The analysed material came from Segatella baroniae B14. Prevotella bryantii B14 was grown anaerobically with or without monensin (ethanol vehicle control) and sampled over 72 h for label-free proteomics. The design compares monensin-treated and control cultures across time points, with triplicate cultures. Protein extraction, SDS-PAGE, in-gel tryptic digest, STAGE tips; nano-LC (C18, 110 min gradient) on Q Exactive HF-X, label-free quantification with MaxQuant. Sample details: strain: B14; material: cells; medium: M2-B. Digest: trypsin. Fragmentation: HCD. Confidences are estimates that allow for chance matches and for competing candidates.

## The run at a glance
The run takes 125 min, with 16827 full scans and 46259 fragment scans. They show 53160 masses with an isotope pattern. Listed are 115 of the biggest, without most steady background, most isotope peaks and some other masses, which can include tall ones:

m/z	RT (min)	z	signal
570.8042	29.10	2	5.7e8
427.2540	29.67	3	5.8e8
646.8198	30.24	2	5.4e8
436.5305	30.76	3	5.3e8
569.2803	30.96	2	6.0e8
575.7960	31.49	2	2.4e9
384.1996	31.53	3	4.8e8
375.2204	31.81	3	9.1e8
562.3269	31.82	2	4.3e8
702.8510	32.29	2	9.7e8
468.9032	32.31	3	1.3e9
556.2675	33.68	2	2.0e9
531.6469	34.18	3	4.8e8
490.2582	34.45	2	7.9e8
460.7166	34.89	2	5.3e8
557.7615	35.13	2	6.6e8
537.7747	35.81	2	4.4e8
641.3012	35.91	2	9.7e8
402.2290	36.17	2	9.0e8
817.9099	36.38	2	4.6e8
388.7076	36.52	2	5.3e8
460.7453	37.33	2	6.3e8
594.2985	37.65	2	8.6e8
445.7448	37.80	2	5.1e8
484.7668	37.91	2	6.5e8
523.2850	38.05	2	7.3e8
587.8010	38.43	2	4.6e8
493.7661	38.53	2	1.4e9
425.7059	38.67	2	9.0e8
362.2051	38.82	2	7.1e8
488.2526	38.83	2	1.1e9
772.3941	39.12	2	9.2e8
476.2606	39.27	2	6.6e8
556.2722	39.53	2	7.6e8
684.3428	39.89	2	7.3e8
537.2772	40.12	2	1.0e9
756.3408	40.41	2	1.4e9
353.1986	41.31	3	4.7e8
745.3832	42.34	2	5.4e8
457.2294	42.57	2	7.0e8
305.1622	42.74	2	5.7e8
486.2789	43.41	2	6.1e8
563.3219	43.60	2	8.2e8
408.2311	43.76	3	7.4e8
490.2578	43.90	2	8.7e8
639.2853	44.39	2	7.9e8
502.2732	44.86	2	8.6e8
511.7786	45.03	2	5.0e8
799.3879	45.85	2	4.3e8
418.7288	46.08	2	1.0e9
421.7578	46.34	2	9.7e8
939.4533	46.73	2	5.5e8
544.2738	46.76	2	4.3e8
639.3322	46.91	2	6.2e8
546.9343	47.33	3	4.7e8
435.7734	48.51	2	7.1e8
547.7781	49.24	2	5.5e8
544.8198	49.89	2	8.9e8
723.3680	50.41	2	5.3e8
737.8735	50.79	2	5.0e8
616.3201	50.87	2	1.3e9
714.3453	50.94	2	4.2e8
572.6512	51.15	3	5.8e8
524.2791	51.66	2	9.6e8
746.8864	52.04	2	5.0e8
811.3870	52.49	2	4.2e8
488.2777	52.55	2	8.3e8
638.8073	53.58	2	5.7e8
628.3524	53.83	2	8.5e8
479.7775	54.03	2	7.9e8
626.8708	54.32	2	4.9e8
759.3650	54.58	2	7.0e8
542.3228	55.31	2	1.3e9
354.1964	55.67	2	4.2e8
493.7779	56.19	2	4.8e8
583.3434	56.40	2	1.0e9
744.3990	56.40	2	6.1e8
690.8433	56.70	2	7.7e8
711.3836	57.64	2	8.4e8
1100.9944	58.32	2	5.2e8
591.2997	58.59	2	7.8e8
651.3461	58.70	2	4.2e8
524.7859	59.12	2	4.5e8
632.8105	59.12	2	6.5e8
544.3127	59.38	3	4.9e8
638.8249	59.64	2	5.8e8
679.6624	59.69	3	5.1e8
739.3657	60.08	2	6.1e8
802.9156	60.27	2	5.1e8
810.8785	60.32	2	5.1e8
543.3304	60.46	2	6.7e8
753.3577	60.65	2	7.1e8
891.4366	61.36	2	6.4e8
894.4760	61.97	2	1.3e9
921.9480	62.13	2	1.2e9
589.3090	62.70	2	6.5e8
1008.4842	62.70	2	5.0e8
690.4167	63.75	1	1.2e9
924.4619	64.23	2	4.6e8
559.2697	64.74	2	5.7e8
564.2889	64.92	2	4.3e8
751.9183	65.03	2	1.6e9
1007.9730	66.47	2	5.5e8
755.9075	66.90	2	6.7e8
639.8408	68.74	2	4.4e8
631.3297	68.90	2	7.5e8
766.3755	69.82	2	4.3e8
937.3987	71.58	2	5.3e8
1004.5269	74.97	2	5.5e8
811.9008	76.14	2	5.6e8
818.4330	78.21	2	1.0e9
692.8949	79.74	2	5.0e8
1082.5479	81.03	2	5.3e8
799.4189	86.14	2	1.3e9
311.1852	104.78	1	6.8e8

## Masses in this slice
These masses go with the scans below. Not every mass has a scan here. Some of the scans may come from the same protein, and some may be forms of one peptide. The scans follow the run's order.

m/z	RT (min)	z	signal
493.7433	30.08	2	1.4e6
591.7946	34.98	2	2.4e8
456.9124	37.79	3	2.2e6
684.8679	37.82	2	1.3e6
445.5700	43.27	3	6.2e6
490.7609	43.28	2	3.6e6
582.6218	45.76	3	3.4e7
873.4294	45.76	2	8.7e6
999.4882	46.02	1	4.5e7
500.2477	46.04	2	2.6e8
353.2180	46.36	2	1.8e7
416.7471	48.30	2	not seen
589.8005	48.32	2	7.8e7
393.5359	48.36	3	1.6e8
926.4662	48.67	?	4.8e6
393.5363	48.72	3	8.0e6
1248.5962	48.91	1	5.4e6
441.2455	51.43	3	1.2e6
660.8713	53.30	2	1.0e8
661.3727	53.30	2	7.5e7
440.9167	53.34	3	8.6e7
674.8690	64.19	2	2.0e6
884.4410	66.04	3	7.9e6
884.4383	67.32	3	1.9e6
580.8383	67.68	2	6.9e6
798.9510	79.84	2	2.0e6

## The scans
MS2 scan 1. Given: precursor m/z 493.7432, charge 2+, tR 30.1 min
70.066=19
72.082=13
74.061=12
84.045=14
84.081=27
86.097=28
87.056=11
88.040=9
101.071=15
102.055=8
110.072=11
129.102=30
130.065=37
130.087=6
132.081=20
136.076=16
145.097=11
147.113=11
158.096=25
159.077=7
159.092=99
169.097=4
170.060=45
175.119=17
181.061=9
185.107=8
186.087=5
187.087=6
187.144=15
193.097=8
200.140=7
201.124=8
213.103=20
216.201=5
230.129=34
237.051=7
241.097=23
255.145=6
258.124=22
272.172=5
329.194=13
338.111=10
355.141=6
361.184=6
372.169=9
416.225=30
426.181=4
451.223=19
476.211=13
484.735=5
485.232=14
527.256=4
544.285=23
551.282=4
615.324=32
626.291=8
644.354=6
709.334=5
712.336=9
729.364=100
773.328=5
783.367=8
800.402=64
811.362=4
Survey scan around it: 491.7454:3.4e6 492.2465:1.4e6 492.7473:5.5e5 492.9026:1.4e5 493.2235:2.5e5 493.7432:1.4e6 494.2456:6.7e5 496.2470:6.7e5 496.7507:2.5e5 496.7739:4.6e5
Annotation: 175.12 = y1 +R, 272.17 = y2 +P, 329.19 = y3 +G, 416.23 = y4 +S, 544.29 = y5 +Q, 615.32 = y6 +A, 729.36 = y7 +N, 800.40 = y8 +A, 258.12 = b2 +WA, 372.17 = b3 +N, 255.15 = y2-NH3, 527.26 = y5-NH3, 712.34 = y7-NH3, 355.14 = b3-NH3, 426.18 = b4-NH3, 230.13 = a2, 484.74 = parent-H2O^2, 485.23 = parent-NH3^2, 186.09 = int. AN, 70.07 = immonium P, 84.05 = immonium Q-NH3, 87.06 = immonium N, 101.07 = immonium Q, 159.09 = immonium W
ID: WANAQSGPR, 99%
Source protein: Pectate lyase (PBR_1876, D8DUX2, Segatella baroniae)

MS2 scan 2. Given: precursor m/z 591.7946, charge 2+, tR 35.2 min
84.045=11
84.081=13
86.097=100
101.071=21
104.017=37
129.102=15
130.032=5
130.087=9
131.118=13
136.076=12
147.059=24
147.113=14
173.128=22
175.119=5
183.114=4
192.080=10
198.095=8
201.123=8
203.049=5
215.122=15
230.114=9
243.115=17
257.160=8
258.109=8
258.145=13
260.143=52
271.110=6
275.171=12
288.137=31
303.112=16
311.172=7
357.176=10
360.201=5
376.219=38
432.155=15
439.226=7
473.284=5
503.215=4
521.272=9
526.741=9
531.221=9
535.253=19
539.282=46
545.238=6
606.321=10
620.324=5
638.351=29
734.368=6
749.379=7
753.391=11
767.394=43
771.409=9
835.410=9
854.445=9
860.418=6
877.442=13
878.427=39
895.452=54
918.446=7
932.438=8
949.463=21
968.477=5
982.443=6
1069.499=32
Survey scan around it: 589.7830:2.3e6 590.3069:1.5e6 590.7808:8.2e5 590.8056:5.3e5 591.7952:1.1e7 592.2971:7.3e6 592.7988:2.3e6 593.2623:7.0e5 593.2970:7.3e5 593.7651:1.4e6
Annotation: 175.12 = y1 +R, 606.32 = y5, 753.39 = y6 +F, 854.45 = y7 +T, 968.48 = y8 +N, 84.05 = immonium Q-NH3, 101.07 = immonium Q
ID: VDNTFTQTTR, 75%
Source protein: Pectate lyase (PBR_1876, D8DUX2, Segatella baroniae), if the peptide is right
Likely interfering peptide: SIM[+15.9949]TNM[+15.9949]LNAR/2 at m/z 591.78, with 201.12 = b2, 360.20 = y3, 473.28 = y4, 734.37 = y6, 835.41 = y7, 982.44 = y8

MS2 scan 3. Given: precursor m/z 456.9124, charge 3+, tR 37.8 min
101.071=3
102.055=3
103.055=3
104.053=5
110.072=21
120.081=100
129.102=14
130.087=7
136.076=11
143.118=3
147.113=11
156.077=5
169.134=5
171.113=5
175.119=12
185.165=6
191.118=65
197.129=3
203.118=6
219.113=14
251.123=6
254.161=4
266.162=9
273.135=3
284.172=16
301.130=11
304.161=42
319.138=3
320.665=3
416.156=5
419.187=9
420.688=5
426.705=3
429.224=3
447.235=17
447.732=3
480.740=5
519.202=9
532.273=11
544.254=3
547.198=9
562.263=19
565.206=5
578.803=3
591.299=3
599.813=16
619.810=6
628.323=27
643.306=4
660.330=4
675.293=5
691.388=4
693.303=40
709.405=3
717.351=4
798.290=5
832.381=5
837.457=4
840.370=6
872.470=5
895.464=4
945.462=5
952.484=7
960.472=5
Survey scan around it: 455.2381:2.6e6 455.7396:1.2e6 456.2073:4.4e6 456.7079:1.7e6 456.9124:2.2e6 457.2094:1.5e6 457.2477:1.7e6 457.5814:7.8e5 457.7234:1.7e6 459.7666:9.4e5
Annotation: 175.12 = y1 +R, 304.16 = y2 +E, 419.19 = y3 +D, 532.27 = y4 +L, 660.33 = y5 +Q, 945.46 = y8 +PST, 599.81 = y10^2 +PR, 628.32 = y11^2 +G, 171.11 = b2 +LG, 709.41 = b7, 837.46 = b8 +Q, 643.31 = y5-NH3, 591.30 = y10-NH3^2, 619.81 = y11-NH3^2, 691.39 = b7-H2O, 143.12 = a2, 101.07 = immonium Q, 102.06 = immonium E
ID: LGPRPSTQLDER, 99%
Source protein: Pectate lyase (PBR_1876, D8DUX2, Segatella baroniae)
Likely interfering peptide: AFMDYHK/2 at m/z 456.21, with 147.11 = y1, 219.11 = b2, 284.17 = y2, 447.24 = y3, 562.26 = y4, 693.30 = y5, 840.37 = y6

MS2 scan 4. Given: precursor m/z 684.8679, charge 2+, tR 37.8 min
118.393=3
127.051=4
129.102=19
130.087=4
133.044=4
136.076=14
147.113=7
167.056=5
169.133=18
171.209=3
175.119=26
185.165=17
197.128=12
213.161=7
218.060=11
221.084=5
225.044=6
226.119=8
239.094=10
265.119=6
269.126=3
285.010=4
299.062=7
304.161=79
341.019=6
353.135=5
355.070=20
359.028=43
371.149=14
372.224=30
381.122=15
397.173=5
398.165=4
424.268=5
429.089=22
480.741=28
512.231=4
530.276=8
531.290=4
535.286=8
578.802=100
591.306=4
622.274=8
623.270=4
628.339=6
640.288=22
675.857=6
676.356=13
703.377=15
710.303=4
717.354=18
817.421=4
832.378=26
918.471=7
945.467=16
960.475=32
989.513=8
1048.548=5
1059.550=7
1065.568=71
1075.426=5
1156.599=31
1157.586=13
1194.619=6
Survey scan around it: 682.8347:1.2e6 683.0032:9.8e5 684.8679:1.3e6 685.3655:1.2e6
Same neutral mass as scan 3, at another charge and at about the same time. Shared peaks include that scan's y1, y2 and y8.
Annotation: 175.12 = y1 +R, 304.16 = y2 +E, 945.47 = y8, 424.27 = b4, 1065.57 = b10, 1194.62 = b11 +E, 591.31 = y10-NH3^2, 1048.55 = b10-NH3, 675.86 = parent-H2O^2, 676.36 = parent-NH3^2
ID: LGPRPSTQLDER, 90%
Source protein: Pectate lyase (PBR_1876, D8DUX2, Segatella baroniae)

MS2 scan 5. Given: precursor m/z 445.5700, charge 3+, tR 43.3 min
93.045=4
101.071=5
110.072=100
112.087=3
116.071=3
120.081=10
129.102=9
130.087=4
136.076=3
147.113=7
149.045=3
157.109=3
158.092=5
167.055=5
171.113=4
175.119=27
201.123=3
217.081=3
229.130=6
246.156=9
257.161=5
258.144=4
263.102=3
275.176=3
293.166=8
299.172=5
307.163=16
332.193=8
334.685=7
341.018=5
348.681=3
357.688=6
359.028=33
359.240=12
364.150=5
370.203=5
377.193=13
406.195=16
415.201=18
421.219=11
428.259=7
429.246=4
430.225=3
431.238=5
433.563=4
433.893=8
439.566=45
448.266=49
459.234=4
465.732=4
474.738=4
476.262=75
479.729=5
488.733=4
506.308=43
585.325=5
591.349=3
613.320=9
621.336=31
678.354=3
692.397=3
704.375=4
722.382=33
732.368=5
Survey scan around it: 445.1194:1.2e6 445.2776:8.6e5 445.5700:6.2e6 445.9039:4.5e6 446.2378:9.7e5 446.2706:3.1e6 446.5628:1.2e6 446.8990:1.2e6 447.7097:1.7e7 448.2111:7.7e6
Annotation: 175.12 = y1 +R, 246.16 = y2 +A, 359.24 = y3 +I, 506.31 = y4 +F, 621.34 = y5 +D, 722.38 = y6 +T, 430.23 = y7^2 +H, 377.19 = b3 +RYG, 476.26 = b4 +V, 613.32 = b5 +H, 307.16 = b5^2, 357.69 = b6^2 +T, 415.20 = b7^2 +D, 488.73 = b8^2 +F, 157.11 = y1-H2O, 158.09 = y1-NH3, 229.13 = y2-NH3, 704.38 = y6-H2O, 421.22 = y7-H2O^2, 459.23 = b4-NH3, 348.68 = b6-H2O^2, 406.20 = b7-H2O^2, 479.73 = b8-H2O^2, 448.27 = a4, 585.33 = a5, 439.57 = parent-H2O^3, 217.08 = int. TD, 263.10 = int. DF, 364.15 = int. TDF, 110.07 = immonium H, 112.09 = immonium R-NH3, 120.08 = immonium F, 136.08 = immonium Y
ID: RYGVHTDFIAR, 99%
Source protein: 2-dehydro-3-deoxygluconokinase (PBR_1316, D8DWR0, Segatella baroniae)

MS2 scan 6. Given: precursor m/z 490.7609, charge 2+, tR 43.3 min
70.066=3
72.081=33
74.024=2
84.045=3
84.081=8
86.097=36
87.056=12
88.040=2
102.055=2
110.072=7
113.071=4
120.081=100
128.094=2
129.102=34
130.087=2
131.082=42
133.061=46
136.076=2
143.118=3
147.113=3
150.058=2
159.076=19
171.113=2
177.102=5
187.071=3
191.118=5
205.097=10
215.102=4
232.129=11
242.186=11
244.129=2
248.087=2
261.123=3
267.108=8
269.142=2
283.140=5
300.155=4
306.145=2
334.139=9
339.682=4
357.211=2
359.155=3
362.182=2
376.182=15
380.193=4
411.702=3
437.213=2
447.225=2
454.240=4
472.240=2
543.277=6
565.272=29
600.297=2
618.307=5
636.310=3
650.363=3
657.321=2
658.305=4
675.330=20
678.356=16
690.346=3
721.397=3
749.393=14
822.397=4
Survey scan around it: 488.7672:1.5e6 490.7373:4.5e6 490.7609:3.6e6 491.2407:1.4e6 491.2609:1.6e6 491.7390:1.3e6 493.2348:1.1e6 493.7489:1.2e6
Annotation: 133.06 = y1 +N, 232.13 = y2 +V, 267.11 = b2 +HE, 380.19 = b3 +I, 437.21 = b4 +G, 565.27 = b5 +Q, 283.14 = b5^2, 678.36 = b6 +I, 339.68 = b6^2, 749.39 = b7 +A, 215.10 = y2-NH3, 362.18 = b3-H2O, 650.36 = a6, 721.40 = a7, 300.16 = int. EIG, 72.08 = immonium V, 84.05 = immonium E-H2O, 86.10 = immonium L/I, 87.06 = immonium N, 102.06 = immonium E, 110.07 = immonium H
ID: HEIGQIAVN, 99%
Source protein: 2-dehydro-3-deoxygluconokinase (PBR_1316, D8DWR0, Segatella baroniae)

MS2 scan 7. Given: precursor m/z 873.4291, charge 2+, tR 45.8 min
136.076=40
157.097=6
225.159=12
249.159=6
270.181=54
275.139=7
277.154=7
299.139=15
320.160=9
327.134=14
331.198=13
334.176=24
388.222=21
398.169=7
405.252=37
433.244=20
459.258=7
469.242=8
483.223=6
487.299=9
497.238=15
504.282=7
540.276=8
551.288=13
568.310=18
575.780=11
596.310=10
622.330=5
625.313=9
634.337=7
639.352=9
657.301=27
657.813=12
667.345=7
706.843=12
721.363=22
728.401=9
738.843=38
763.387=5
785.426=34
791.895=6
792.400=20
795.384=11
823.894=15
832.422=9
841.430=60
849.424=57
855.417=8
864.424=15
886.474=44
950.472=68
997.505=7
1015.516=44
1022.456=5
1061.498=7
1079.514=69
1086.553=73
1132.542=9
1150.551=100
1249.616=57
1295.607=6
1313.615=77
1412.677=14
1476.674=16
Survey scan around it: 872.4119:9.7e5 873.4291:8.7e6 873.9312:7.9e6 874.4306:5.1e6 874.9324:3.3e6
Annotation: 331.20 = y3 +PSK, 487.30 = y4 +R, 634.34 = y5 +M[+15.9949], 721.36 = y6 +S, 792.40 = y7 +A, 849.42 = y8 +G, 950.47 = y9 +T, 1079.51 = y10 +E, 1150.55 = y11 +A, 575.78 = y11^2, 1313.62 = y12 +Y, 1476.67 = y13 +Y, 738.84 = y13^2, 795.38 = y14^2 +L, 823.89 = y15^2 +G, 157.10 = b2 +VG, 270.18 = b3 +L, 433.24 = b4 +Y, 596.31 = b5 +Y, 667.35 = b6 +A, 728.40 = y7-CH4SO, 785.43 = y8-CH4SO, 886.47 = y9-CH4SO, 1015.52 = y10-CH4SO, 1061.50 = y10-H2O, 1086.55 = y11-CH4SO, 1132.54 = y11-H2O, 1249.62 = y12-CH4SO, 1295.61 = y12-H2O, 1412.68 = y13-CH4SO, 706.84 = y13-CH4SO^2, 763.39 = y14-CH4SO^2, 791.90 = y15-CH4SO^2, 405.25 = a4, 568.31 = a5, 639.35 = a6, 841.43 = parent-CH4SO^2, 864.42 = parent-H2O^2, 249.16 = int. LY-CO, 277.15 = int. LY, 299.14 = int. YY-CO, 327.13 = int. YY, 334.18 = int. GLY, 398.17 = int. YYA, 497.24 = int. GLYY, 136.08 = immonium Y
ID: VGLYYAETGASM[+15.9949]RPSK, 99%
Source protein: 2-dehydro-3-deoxygluconokinase (PBR_1316, D8DWR0, Segatella baroniae)

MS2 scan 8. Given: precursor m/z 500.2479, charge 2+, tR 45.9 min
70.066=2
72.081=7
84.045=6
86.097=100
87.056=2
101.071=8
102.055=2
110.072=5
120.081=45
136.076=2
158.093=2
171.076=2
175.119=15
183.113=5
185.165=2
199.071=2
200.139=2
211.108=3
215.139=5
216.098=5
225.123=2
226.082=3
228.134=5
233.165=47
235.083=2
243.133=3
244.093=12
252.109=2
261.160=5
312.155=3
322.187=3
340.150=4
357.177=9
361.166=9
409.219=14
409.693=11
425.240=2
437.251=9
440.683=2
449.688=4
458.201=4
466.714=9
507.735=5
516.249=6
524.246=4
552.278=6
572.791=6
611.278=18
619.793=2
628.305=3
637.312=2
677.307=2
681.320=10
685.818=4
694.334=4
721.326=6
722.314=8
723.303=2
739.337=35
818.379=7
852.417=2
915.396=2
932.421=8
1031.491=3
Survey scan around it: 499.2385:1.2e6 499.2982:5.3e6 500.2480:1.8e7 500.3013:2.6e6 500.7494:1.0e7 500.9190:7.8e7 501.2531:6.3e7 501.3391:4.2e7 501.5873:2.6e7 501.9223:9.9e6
Annotation: 175.12 = y1 +R, 322.19 = y2 +F, 409.22 = y3 +S, 524.25 = y4 +D, 611.28 = y5 +S, 739.34 = y6 +Q, 852.42 = y7 +I, 261.16 = b2 +FI, 158.09 = y1-NH3, 721.33 = y6-H2O, 722.31 = y6-NH3, 361.17 = y6-H2O^2, 233.17 = a2, 216.10 = int. QS, 84.05 = immonium Q-NH3, 86.10 = immonium L/I, 101.07 = immonium Q, 120.08 = immonium F
ID: FIQSDSFR, 99%
Source protein: 2-dehydro-3-deoxygluconokinase (PBR_1316, D8DWR0, Segatella baroniae)
Likely interfering peptide: INELVNHEDYVR/3 at m/z 500.92, with 228.13 = b2, 357.18 = b3, 437.25 = y3, 552.28 = y4, 681.32 = y5, 818.38 = y6, 932.42 = y7, 1031.49 = y8

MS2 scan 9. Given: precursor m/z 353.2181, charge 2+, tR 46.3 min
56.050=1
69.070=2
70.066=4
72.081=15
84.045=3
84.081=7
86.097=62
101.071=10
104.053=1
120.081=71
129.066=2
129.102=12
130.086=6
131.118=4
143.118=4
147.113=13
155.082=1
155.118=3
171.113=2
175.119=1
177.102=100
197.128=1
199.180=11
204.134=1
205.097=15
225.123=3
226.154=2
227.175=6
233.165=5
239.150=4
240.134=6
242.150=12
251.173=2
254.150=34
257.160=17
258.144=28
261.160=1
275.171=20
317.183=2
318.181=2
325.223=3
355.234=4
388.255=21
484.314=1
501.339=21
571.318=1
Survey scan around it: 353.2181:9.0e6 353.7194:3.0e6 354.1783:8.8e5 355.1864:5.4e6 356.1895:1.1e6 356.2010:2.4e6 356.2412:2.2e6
Annotation: 147.11 = y1 +K, 204.13 = y2 +G, 261.16 = y3 +G, 317.18 = b3 +STK, 129.10 = y1-H2O, 130.09 = y1-NH3, 84.08 = immonium K-NH3
ID: STKKGGK, 55%
Source protein: Initiator RepB family protein (PBR_0461, D8DUI1, Segatella baroniae), if the peptide is right

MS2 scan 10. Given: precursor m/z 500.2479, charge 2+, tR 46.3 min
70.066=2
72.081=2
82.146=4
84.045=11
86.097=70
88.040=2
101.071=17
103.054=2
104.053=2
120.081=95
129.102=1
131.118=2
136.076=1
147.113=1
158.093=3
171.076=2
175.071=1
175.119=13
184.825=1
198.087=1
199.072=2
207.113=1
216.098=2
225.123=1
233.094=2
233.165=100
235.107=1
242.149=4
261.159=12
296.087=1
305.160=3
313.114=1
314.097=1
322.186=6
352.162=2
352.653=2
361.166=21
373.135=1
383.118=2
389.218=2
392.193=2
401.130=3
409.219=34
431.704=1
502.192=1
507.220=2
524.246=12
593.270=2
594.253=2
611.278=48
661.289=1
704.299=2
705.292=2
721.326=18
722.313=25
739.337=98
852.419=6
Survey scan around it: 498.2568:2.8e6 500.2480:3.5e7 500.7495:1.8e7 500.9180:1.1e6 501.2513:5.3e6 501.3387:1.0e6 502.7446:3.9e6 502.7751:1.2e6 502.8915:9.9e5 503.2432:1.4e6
Same precursor as scan 8 and at about the same time. Recurring here: that scan's b2, y1, y2, y3, y4, y5, y6 and y7.
Annotation: 175.12 = y1 +R, 322.19 = y2 +F, 409.22 = y3 +S, 524.25 = y4 +D, 611.28 = y5 +S, 739.34 = y6 +Q, 852.42 = y7 +I, 261.16 = b2 +FI, 389.22 = b3 +Q, 158.09 = y1-NH3, 305.16 = y2-NH3, 392.19 = y3-NH3, 507.22 = y4-NH3, 593.27 = y5-H2O, 594.25 = y5-NH3, 721.33 = y6-H2O, 722.31 = y6-NH3, 361.17 = y6-H2O^2, 233.17 = a2, 198.09 = int. QS-H2O, 207.11 = int. SF-CO, 216.10 = int. QS, 235.11 = int. SF, 242.15 = int. IQ, 84.05 = immonium Q-NH3, 86.10 = immonium L/I, 88.04 = immonium D, 101.07 = immonium Q, 120.08 = immonium F
ID: FIQSDSFR, 99%
Source protein: 2-dehydro-3-deoxygluconokinase (PBR_1316, D8DWR0, Segatella baroniae)

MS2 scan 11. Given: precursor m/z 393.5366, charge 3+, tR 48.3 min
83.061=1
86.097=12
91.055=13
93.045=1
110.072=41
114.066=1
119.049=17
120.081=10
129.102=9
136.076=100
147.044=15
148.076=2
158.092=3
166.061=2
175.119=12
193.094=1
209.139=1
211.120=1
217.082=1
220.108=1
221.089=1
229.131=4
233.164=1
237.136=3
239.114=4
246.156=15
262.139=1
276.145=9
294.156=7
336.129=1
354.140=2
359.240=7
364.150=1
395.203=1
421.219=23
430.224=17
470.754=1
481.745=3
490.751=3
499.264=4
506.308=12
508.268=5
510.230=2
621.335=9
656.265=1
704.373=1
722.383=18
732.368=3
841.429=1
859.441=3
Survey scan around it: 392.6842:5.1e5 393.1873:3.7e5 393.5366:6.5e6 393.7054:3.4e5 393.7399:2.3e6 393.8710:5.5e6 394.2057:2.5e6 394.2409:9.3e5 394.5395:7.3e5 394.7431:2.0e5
Relative to scan 5, this peptide measures about 156.10 Da lighter. The peaks in common include scan 5's y1, y2, y3, y4, y5, y6 and y7^2. Shifted by that mass: that scan's b3 to 221.09 (b2 here).
Annotation: 175.12 = y1 +R, 246.16 = y2 +A, 359.24 = y3 +I, 506.31 = y4 +F, 621.34 = y5 +D, 722.38 = y6 +T, 859.44 = y7 +H, 430.22 = y7^2, 508.27 = y9^2 +GV, 221.09 = b2 +YG, 158.09 = y1-NH3, 229.13 = y2-NH3, 704.37 = y6-H2O, 841.43 = y7-H2O, 421.22 = y7-H2O^2, 470.75 = y8-H2O^2, 499.26 = y9-H2O^2, 220.11 = b4-H2O^2, 193.09 = a2, 209.14 = int. VH-CO, 211.12 = int. HT-CO, 217.08 = int. TD, 237.14 = int. VH, 239.11 = int. HT, 294.16 = int. GVH, 336.13 = int. HTD-H2O, 354.14 = int. HTD, 364.15 = int. TDF, 395.20 = int. GVHT, 86.10 = immonium L/I, 110.07 = immonium H, 120.08 = immonium F, 136.08 = immonium Y
ID: YGVHTDFIAR, 99%
Source protein: 2-dehydro-3-deoxygluconokinase (PBR_1316, D8DWR0, Segatella baroniae)

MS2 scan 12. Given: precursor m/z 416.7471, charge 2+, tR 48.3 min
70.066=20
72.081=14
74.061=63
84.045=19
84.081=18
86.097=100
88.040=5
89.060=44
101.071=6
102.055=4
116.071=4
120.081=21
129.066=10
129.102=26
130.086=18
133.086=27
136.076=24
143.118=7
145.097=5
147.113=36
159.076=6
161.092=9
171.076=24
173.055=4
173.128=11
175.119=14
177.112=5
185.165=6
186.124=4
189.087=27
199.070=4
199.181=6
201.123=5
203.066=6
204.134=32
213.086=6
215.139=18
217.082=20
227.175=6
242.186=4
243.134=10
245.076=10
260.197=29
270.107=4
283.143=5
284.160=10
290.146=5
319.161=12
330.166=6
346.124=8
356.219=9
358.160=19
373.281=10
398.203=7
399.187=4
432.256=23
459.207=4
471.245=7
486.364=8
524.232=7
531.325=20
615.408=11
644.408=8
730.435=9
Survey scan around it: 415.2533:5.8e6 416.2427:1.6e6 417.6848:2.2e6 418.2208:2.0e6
Annotation: 147.11 = y1 +K, 260.20 = y2 +I, 373.28 = y3 +I, 486.36 = y4 +L, 615.41 = y5 +E, 730.44 = y6 +D, 217.08 = b2 +TD, 346.12 = b3 +E, 459.21 = b4 +L, 129.10 = y1-H2O, 130.09 = y1-NH3, 242.19 = y2-H2O, 199.07 = b2-H2O, 74.06 = a1, 189.09 = a2, 356.22 = int. ELI, 358.16 = int. DEL, 471.25 = int. DELI, 84.05 = immonium E-H2O, 84.08 = immonium K-NH3, 86.10 = immonium L/I, 88.04 = immonium D, 102.06 = immonium E
ID: TDELIIK picked at isotope +1, 90%; alternatively TSLVGSLR, 5%
Another sequence also explains some of the peaks.

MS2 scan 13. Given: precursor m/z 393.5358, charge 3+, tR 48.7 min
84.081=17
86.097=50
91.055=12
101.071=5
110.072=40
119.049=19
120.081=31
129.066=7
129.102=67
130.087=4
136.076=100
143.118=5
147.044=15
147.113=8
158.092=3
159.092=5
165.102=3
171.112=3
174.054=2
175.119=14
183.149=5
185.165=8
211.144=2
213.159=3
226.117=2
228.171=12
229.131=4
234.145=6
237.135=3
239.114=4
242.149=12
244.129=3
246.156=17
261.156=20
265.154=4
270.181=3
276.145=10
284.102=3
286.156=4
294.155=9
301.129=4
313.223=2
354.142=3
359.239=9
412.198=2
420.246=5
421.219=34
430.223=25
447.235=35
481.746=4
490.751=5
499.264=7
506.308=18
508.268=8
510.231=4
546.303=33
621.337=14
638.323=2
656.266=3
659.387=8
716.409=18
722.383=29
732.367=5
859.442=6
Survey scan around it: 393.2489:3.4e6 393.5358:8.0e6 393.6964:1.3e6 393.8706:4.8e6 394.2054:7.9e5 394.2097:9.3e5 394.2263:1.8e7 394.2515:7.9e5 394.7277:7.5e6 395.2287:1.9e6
Same precursor as scan 11 and at about the same time. Shared peaks include that scan's y2, y3, y4, y5, y6, y7, y7^2 and y9^2.
Annotation: 175.12 = y1 +R, 246.16 = y2 +A, 359.24 = y3 +I, 506.31 = y4 +F, 621.34 = y5 +D, 722.38 = y6 +T, 859.44 = y7 +H, 430.22 = y7^2, 508.27 = y9^2 +GV, 158.09 = y1-NH3, 229.13 = y2-NH3, 421.22 = y7-H2O^2, 499.26 = y9-H2O^2, 237.14 = int. VH, 239.11 = int. HT, 294.16 = int. GVH, 354.14 = int. HTD, 86.10 = immonium L/I, 110.07 = immonium H, 120.08 = immonium F, 136.08 = immonium Y
ID: YGVHTDFIAR, 99%
Source protein: 2-dehydro-3-deoxygluconokinase (PBR_1316, D8DWR0, Segatella baroniae)
Likely interfering peptide: AGLVWNK/2 at m/z 394.23, with 129.07 = b2, 147.11 = y1, 242.15 = b3, 261.16 = y2, 447.24 = y3, 546.30 = y4, 659.39 = y5, 716.41 = y6

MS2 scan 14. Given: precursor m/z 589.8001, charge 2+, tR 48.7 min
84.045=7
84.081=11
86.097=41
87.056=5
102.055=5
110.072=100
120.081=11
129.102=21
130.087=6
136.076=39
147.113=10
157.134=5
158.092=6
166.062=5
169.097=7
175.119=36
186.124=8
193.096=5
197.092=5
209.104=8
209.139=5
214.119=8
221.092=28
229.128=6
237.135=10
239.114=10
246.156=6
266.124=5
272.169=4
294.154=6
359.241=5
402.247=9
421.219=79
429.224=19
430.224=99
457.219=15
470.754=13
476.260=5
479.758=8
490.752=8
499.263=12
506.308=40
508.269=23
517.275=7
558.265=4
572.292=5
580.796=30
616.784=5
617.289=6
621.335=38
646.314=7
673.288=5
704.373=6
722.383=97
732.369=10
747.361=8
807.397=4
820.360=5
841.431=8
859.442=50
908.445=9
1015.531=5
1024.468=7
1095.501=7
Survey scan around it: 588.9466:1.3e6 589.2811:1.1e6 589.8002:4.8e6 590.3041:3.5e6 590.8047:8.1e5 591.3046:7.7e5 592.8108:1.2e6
Same neutral mass as scan 13, at another charge and at about the same time. Shared peaks include scan 13's y2, y3, y4, y5, y6, y7, y7^2 and y9^2.
Annotation: 175.12 = y1 +R, 246.16 = y2 +A, 359.24 = y3 +I, 506.31 = y4 +F, 621.34 = y5 +D, 722.38 = y6 +T, 859.44 = y7 +H, 430.22 = y7^2, 479.76 = y8^2 +V, 1015.53 = y9 +G, 508.27 = y9^2, 221.09 = b2 +YG, 457.22 = b4 +VH, 558.27 = b5 +T, 673.29 = b6 +D, 820.36 = b7 +F, 158.09 = y1-NH3, 229.13 = y2-NH3, 704.37 = y6-H2O, 841.43 = y7-H2O, 421.22 = y7-H2O^2, 470.75 = y8-H2O^2, 499.26 = y9-H2O^2, 193.10 = a2, 429.22 = a4, 580.80 = parent-H2O^2, 209.14 = int. VH-CO, 237.14 = int. VH, 239.11 = int. HT, 294.15 = int. GVH, 86.10 = immonium L/I, 110.07 = immonium H, 120.08 = immonium F, 136.08 = immonium Y
ID: YGVHTDFIAR, 99%
Source protein: 2-dehydro-3-deoxygluconokinase (PBR_1316, D8DWR0, Segatella baroniae)

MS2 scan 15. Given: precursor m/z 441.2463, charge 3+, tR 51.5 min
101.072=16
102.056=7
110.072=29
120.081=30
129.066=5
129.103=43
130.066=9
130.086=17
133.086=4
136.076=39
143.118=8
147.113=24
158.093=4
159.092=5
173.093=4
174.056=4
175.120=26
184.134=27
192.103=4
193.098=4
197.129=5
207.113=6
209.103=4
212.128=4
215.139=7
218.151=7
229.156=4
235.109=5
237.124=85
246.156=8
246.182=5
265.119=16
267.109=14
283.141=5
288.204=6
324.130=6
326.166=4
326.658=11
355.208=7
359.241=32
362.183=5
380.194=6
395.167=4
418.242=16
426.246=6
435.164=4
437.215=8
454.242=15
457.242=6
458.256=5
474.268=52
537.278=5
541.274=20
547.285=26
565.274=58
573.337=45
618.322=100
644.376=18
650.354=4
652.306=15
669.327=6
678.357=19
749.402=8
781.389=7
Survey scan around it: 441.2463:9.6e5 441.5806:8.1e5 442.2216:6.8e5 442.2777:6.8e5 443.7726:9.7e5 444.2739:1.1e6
Compared with scan 6, this peptide measures about 341.21 Da heavier. The peaks in common include scan 6's b2, b3, b4, b5, b5^2, b6 and b7. Moved by the same mass: scan 6's y1 to 474.27 (y4 here), y2 to 573.34 (y5 here).
Annotation: 175.12 = y1 +R, 288.20 = y2 +L, 359.24 = y3 +A, 474.27 = y4 +N[+0.9840], 573.34 = y5 +V, 644.38 = y6 +A, 267.11 = b2 +HE, 380.19 = b3 +I, 437.22 = b4 +G, 565.27 = b5 +Q, 283.14 = b5^2, 678.36 = b6 +I, 749.40 = b7 +A, 158.09 = y1-NH3, 457.24 = y4-NH3, 362.18 = b3-H2O, 537.28 = a5, 101.07 = immonium Q, 102.06 = immonium E, 110.07 = immonium H
ID: HEIGQIAVN[+0.9840]ALR, 99%
Source protein: 2-dehydro-3-deoxygluconokinase (PBR_1316, D8DWR0, Segatella baroniae)

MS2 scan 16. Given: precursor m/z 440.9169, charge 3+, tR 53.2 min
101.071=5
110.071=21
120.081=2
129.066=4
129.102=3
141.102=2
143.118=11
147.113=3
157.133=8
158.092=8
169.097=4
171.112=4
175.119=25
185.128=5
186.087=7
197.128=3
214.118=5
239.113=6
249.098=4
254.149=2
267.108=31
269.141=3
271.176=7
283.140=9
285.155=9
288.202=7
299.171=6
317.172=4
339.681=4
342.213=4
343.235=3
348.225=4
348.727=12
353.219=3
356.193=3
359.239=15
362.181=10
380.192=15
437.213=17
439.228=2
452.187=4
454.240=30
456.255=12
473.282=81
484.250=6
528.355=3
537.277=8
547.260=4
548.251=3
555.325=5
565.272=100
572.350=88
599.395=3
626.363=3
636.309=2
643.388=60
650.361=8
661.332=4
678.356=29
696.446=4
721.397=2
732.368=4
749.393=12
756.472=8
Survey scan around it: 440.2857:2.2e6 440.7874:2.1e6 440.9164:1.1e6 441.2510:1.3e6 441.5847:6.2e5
Against scan 15, the neutral mass is about 0.99 Da lighter. Recurring here: that scan's b4, b5, b5^2, b6, b7, y1, y2 and y3. Shifted by that mass: that scan's y4 to 473.28, y5 to 572.35, y6 to 643.39.
Annotation: 175.12 = y1 +R, 288.20 = y2 +L, 359.24 = y3 +A, 473.28 = y4 +N, 572.35 = y5 +V, 643.39 = y6 +A, 756.47 = y7 +I, 267.11 = b2 +HE, 380.19 = b3 +I, 437.21 = b4 +G, 565.27 = b5 +Q, 283.14 = b5^2, 678.36 = b6 +I, 339.68 = b6^2, 749.39 = b7 +A, 158.09 = y1-NH3, 271.18 = y2-NH3, 342.21 = y3-NH3, 456.26 = y4-NH3, 555.33 = y5-NH3, 626.36 = y6-NH3, 249.10 = b2-H2O, 362.18 = b3-H2O, 547.26 = b5-H2O, 548.25 = b5-NH3, 661.33 = b6-NH3, 732.37 = b7-NH3, 239.11 = a2, 537.28 = a5, 650.36 = a6, 721.40 = a7, 143.12 = int. IG-CO, 157.13 = int. IA-CO, 171.11 = int. IG, 185.13 = int. IA, 186.09 = int. GQ, 214.12 = int. VN, 285.16 = int. AVN, 299.17 = int. IGQ, 356.19 = int. AVNA, 101.07 = immonium Q, 110.07 = immonium H
ID: HEIGQIAVNALR, 99%
Source protein: 2-dehydro-3-deoxygluconokinase (PBR_1316, D8DWR0, Segatella baroniae)

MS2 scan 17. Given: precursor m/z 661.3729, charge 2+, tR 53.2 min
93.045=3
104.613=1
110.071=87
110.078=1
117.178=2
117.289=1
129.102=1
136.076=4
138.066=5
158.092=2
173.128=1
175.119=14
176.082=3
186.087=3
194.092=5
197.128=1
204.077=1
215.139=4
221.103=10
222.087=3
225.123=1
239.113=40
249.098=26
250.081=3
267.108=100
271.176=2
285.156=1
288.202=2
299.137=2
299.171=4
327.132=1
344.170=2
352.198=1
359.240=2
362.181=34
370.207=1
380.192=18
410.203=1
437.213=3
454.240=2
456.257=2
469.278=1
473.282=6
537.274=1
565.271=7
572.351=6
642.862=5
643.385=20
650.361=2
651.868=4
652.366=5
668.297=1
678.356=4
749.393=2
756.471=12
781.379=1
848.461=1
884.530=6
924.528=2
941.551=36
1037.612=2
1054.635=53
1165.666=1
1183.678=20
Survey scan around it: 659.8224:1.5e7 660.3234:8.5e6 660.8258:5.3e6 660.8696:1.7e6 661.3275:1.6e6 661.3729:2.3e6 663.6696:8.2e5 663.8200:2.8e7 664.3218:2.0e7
Annotation: 175.12 = y1 +R, 288.20 = y2 +L, 359.24 = y3 +A, 473.28 = y4 +N, 572.35 = y5 +V, 643.39 = y6 +A, 756.47 = y7 +I, 884.53 = y8 +Q, 941.55 = y9 +G, 1054.64 = y10 +I, 1183.68 = y11 +E, 267.11 = b2 +HE, 380.19 = b3 +I, 437.21 = b4 +G, 565.27 = b5 +Q, 678.36 = b6 +I, 749.39 = b7 +A, 848.46 = b8 +V, 158.09 = y1-NH3, 271.18 = y2-NH3, 456.26 = y4-NH3, 924.53 = y9-NH3, 1037.61 = y10-NH3, 1165.67 = y11-H2O, 249.10 = b2-H2O, 362.18 = b3-H2O, 239.11 = a2, 352.20 = a3, 537.27 = a5, 650.36 = a6, 651.87 = parent-H2O^2, 186.09 = int. GQ, 285.16 = int. AVN, 299.17 = int. IGQ, 370.21 = int. GQIA, 110.07 = immonium H, 652.37 = parent-H2O^2 isotope
ID: HEIGQIAVNALR picked at isotope +1, 99%
Source protein: 2-dehydro-3-deoxygluconokinase (PBR_1316, D8DWR0, Segatella baroniae)

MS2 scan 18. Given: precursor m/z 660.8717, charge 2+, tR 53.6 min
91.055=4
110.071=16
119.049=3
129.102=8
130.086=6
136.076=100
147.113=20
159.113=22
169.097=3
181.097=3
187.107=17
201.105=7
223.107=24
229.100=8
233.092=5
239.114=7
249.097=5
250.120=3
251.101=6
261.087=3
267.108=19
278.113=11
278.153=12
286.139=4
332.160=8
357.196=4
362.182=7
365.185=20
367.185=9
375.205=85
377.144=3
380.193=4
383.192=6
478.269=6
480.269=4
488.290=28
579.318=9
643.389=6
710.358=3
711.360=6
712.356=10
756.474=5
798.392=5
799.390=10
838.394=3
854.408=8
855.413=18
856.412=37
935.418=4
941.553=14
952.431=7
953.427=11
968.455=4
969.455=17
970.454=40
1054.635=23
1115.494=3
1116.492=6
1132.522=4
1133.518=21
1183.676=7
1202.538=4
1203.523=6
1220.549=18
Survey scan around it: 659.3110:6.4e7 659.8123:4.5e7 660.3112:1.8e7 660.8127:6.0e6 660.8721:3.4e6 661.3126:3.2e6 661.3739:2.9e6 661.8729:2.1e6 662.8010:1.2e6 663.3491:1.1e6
Same neutral mass as scan 16, in a different charge state and at about the same time. Recurring here: scan 16's b2, b3, y6 and y7.
Annotation: 643.39 = y6, 756.47 = y7 +I, 941.55 = y9 +GQ, 1054.64 = y10 +I, 1183.68 = y11 +E, 267.11 = b2 +HE, 380.19 = b3 +I, 375.21 = b7^2, 249.10 = b2-H2O, 362.18 = b3-H2O, 239.11 = a2, 110.07 = immonium H
ID: HEIGQIAVNALR, 99%
Source protein: 2-dehydro-3-deoxygluconokinase (PBR_1316, D8DWR0, Segatella baroniae)
Likely interfering peptide: VSYNGSMTISMK/2 at m/z 659.31, with 147.11 = y1, 187.11 = b2, 278.15 = y2, 365.19 = y3, 478.27 = y4, 579.32 = y5, 710.36 = y6, 854.41 = y8, 968.46 = y9

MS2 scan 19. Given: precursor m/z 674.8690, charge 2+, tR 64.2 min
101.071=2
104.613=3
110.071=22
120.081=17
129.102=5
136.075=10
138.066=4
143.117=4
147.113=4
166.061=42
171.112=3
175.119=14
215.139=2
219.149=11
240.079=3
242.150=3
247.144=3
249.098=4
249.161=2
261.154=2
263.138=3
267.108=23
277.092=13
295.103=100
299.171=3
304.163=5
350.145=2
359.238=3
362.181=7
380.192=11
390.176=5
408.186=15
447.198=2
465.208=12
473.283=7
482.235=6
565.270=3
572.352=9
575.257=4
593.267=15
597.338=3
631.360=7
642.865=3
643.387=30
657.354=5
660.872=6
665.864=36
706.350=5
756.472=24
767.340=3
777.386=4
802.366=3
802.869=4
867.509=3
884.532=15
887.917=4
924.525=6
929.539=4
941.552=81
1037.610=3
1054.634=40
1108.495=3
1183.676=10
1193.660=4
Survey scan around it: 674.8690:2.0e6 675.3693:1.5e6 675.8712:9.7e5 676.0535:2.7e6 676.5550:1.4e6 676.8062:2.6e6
Relative to scan 16, the neutral mass is about 27.99 Da heavier. Shared peaks include scan 16's y1, y3, y4, y5, y6 and y7. Shifted by that mass: scan 16's b2 to 295.10, b3 to 408.19, b4 to 465.21, b5 to 593.27, b6 to 706.35.
Annotation: 175.12 = y1 +R, 359.24 = y3 +AL, 473.28 = y4 +N, 572.35 = y5 +V, 643.39 = y6 +A, 756.47 = y7 +I, 884.53 = y8 +Q, 941.55 = y9 +G, 1054.63 = y10 +I, 1183.68 = y11 +E, 166.06 = b1 +[+27.9949]-H, 295.10 = b2 +E, 408.19 = b3 +I, 465.21 = b4 +G, 593.27 = b5 +Q, 706.35 = b6 +I, 777.39 = b7 +A, 867.51 = y8-NH3, 924.53 = y9-NH3, 1037.61 = y10-NH3, 277.09 = b2-H2O, 390.18 = b3-H2O, 447.20 = b4-H2O, 575.26 = b5-H2O, 138.07 = a1, 267.11 = a2, 380.19 = a3, 565.27 = a5, 665.86 = parent-H2O^2, 143.12 = int. IG-CO, 171.11 = int. IG, 242.15 = int. QI, 299.17 = int. IGQ, 101.07 = immonium Q, 110.07 = immonium H
ID: [+27.9949]-HEIGQIAVNALR, 90%
Source protein: 2-dehydro-3-deoxygluconokinase (PBR_1316, D8DWR0, Segatella baroniae)

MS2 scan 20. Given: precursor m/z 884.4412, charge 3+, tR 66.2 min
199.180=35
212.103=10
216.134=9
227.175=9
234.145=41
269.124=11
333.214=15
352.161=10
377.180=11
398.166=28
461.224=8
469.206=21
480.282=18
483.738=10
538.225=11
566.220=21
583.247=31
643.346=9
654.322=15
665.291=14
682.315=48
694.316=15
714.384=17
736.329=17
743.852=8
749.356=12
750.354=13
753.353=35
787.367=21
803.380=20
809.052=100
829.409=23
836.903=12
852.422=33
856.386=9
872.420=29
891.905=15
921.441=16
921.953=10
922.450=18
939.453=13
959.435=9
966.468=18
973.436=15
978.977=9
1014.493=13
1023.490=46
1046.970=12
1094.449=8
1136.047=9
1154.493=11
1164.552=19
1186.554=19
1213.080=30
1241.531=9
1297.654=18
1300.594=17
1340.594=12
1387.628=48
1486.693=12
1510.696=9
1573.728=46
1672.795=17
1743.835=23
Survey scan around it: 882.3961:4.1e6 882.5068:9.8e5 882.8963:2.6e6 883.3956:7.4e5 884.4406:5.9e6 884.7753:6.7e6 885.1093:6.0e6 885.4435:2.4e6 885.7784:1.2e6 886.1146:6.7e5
Annotation: 234.15 = y2 +SK, 333.21 = y3 +V, 480.28 = y4 +F, 643.35 = y5 +Y, 714.38 = y6 +A, 829.41 = y7 +D, 966.47 = y8 +H, 483.74 = y8^2, 1023.49 = y9 +G, 1186.55 = y10 +Y, 1300.59 = y11 +N, 1387.63 = y12 +S, 694.32 = y12^2, 1486.69 = y13 +V, 743.85 = y13^2, 1573.73 = y14 +S, 787.37 = y14^2, 1672.80 = y15 +V, 836.90 = y15^2, 1743.84 = y16 +A, 872.42 = y16^2, 921.95 = y17^2 +V, 978.98 = y18^2 +N, 1014.49 = y19^2 +A, 1136.05 = y22^2 +GGE, 1164.55 = y23^2 +G, 1213.08 = y24^2 +P, 809.05 = y24^3, 227.18 = b2 +II, 216.13 = y2-H2O, 199.18 = a2, 212.10 = int. PGG, 269.12 = int. PGGG, 398.17 = int. PGGGE, 469.21 = int. PGGGEA, 922.45 = y17^2 isotope
ID: IIPGGGEANVAVSVSNYGHDAYFVSK, 99%
Source protein: 2-dehydro-3-deoxygluconokinase (PBR_1316, D8DWR0, Segatella baroniae)

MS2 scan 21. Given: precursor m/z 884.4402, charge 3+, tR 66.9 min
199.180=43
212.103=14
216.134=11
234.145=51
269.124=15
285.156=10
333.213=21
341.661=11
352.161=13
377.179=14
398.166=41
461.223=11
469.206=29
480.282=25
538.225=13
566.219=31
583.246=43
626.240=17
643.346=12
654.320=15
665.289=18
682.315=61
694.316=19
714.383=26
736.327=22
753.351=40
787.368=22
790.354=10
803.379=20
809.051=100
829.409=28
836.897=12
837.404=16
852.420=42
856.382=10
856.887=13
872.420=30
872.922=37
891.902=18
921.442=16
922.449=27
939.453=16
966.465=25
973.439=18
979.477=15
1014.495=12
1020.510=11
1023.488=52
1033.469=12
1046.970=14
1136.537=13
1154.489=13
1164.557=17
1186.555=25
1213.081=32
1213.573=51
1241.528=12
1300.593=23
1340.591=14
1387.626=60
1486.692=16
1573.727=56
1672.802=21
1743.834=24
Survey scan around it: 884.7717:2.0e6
The same precursor as scan 20. Recurring here: that scan's y15, y15^2, y16, y16^2, y19^2, y23^2, y24^2 and y24^3.
Annotation: 234.15 = y2 +SK, 333.21 = y3 +V, 480.28 = y4 +F, 643.35 = y5 +Y, 714.38 = y6 +A, 829.41 = y7 +D, 966.47 = y8 +H, 1023.49 = y9 +G, 1186.56 = y10 +Y, 1300.59 = y11 +N, 1387.63 = y12 +S, 694.32 = y12^2, 1486.69 = y13 +V, 1573.73 = y14 +S, 787.37 = y14^2, 1672.80 = y15 +V, 836.90 = y15^2, 1743.83 = y16 +A, 872.42 = y16^2, 1014.50 = y19^2 +ANV, 1164.56 = y23^2, 1213.08 = y24^2 +P, 809.05 = y24^3, 216.13 = y2-H2O, 199.18 = a2, 212.10 = int. PGG, 269.12 = int. PGGG, 285.16 = int. ANV, 398.17 = int. PGGGE, 469.21 = int. PGGGEA, 837.40 = y15^2 isotope, 872.92 = y16^2 isotope, 1213.57 = y24^2 isotope
ID: IIPGGGEANVAVSVSNYGHDAYFVSK, 99%
Source protein: 2-dehydro-3-deoxygluconokinase (PBR_1316, D8DWR0, Segatella baroniae)

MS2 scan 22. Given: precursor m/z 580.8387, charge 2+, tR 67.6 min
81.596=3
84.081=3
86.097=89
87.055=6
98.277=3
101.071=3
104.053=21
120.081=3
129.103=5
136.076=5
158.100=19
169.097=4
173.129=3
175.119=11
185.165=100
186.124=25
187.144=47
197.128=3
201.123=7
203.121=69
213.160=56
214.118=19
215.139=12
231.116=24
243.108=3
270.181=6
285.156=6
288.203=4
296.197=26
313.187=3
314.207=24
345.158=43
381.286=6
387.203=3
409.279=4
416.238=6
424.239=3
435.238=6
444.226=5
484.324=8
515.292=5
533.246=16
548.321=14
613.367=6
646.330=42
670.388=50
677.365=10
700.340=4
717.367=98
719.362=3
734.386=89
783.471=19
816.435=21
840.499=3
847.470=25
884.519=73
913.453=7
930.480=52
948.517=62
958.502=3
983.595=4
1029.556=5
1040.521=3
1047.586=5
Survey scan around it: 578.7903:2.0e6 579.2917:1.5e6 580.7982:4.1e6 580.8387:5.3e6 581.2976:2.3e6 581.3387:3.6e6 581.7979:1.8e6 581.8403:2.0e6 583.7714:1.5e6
Annotation: 175.12 = y1 +R, 288.20 = y2 +L, 435.24 = y3 +M[+15.9949], 548.32 = y4 +I, 677.37 = y5 +E, 734.39 = y6 +G, 847.47 = y7 +L, 424.24 = y7^2, 948.52 = y8 +T, 1047.59 = y9 +V, 213.16 = b2 +IV, 314.21 = b3 +T, 484.32 = y4-CH4SO, 613.37 = y5-CH4SO, 670.39 = y6-CH4SO, 783.47 = y7-CH4SO, 884.52 = y8-CH4SO, 515.29 = y9-H2O^2, 296.20 = b3-H2O, 409.28 = b4-H2O, 185.17 = a2, 173.13 = int. VT-CO, 187.14 = int. TL-CO, 197.13 = int. TL-H2O, 201.12 = int. VT, 215.14 = int. TL, 86.10 = immonium L/I, 104.05 = immonium M
ID: IVTLGEIM[+15.9949]LR, 99%
Source protein: 2-dehydro-3-deoxygluconokinase (PBR_1316, D8DWR0, Segatella baroniae)

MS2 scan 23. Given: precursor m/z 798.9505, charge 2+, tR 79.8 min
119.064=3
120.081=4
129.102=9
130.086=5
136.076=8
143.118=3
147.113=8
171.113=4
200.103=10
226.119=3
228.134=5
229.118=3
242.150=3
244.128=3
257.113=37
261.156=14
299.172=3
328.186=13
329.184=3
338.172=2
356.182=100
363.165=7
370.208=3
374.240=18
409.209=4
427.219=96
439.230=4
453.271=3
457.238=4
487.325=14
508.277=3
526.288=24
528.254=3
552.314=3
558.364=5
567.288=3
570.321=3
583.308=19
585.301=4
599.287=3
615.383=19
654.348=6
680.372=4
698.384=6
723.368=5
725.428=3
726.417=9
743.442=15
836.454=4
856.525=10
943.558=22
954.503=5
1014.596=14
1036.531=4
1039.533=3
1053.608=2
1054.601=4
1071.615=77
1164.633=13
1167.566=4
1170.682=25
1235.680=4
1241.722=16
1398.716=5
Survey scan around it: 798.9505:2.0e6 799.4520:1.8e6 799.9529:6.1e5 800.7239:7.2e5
Annotation: 147.11 = y1 +K, 943.56 = y8, 1014.60 = y9 +A, 1071.62 = y10 +G, 1170.68 = y11 +V, 427.22 = b4, 526.29 = b5 +V, 583.31 = b6 +G, 654.35 = b7 +A, 129.10 = y1-H2O, 130.09 = y1-NH3, 1053.61 = y10-H2O, 409.21 = b4-H2O, 508.28 = b5-H2O, 228.13 = int. VGA, 244.13 = int. DK, 329.18 = int. AKT[+27.9949]
ID: LTPDVGAKT[+27.9949]DKPAKK, 15%; alternatively LTPDVGAKTDKPAK[+27.9949]K, 5%; alternatively LTPDVGAKTDK[+27.9949]PAKK, 5%; alternatively LTPDVGAK[+27.9949]TDKPAKK, 5%
Same sequence; the site is what is uncertain.
Source protein: Initiator RepB family protein (PBR_0461, D8DUI1, Segatella baroniae), if the peptide is right

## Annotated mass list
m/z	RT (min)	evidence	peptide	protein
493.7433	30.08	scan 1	WANAQSGPR	Pectate lyase (D8DUX2)
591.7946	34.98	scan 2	VDNTFTQTTR (uncertain)	Pectate lyase (D8DUX2), if the peptide is right
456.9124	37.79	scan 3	LGPRPSTQLDER	Pectate lyase (D8DUX2)
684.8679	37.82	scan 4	LGPRPSTQLDER	Pectate lyase (D8DUX2)
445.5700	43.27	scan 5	RYGVHTDFIAR	2-dehydro-3-deoxygluconokinase (D8DWR0)
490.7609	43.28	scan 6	HEIGQIAVN	2-dehydro-3-deoxygluconokinase (D8DWR0)
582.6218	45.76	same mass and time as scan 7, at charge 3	VGLYYAETGASM[+15.9949]RPSK	2-dehydro-3-deoxygluconokinase (D8DWR0)
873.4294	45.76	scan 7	VGLYYAETGASM[+15.9949]RPSK	2-dehydro-3-deoxygluconokinase (D8DWR0)
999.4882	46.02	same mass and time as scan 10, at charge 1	FIQSDSFR	2-dehydro-3-deoxygluconokinase (D8DWR0)
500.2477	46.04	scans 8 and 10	FIQSDSFR	2-dehydro-3-deoxygluconokinase (D8DWR0)
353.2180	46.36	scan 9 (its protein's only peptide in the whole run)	STKKGGK (uncertain)	Initiator RepB family protein (D8DUI1), if the peptide is right (rests on one peptide)
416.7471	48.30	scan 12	TDELIIK picked at isotope +1	-
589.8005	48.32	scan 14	YGVHTDFIAR	2-dehydro-3-deoxygluconokinase (D8DWR0)
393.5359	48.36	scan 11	YGVHTDFIAR	2-dehydro-3-deoxygluconokinase (D8DWR0)
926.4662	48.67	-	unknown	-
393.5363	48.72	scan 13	YGVHTDFIAR	2-dehydro-3-deoxygluconokinase (D8DWR0)
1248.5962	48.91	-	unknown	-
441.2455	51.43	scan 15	HEIGQIAVN[+0.9840]ALR	2-dehydro-3-deoxygluconokinase (D8DWR0)
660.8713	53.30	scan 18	HEIGQIAVNALR	2-dehydro-3-deoxygluconokinase (D8DWR0)
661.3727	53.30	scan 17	HEIGQIAVNALR picked at isotope +1	2-dehydro-3-deoxygluconokinase (D8DWR0)
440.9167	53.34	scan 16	HEIGQIAVNALR	2-dehydro-3-deoxygluconokinase (D8DWR0)
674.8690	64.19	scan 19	[+27.9949]-HEIGQIAVNALR	2-dehydro-3-deoxygluconokinase (D8DWR0)
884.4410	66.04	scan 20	IIPGGGEANVAVSVSNYGHDAYFVSK	2-dehydro-3-deoxygluconokinase (D8DWR0)
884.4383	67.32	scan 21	IIPGGGEANVAVSVSNYGHDAYFVSK	2-dehydro-3-deoxygluconokinase (D8DWR0)
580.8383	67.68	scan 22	IVTLGEIM[+15.9949]LR	2-dehydro-3-deoxygluconokinase (D8DWR0)
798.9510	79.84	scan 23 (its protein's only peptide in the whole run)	LTPDVGAKT[+27.9949]DKPAKK (only a guess)	Initiator RepB family protein (D8DUI1), if the peptide is right (rests on one peptide)

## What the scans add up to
- Scans 1, 3 and 4: 2 peptides of Pectate lyase (PBR_1876, D8DUX2, Segatella baroniae). These scans cover residues 55-63 and 212-223 of its 555 residues. Scan 2 may belong here too.
- Scans 5, 6, 7, 8, 10, 11, 13, 14, 15, 16, 17, 18, 19, 20, 21 and 22: 8 peptides of 2-dehydro-3-deoxygluconokinase (PBR_1316, D8DWR0, Segatella baroniae). These scans cover residues 4-13, 22-55, 59-81 and 86-101 of its 340 residues.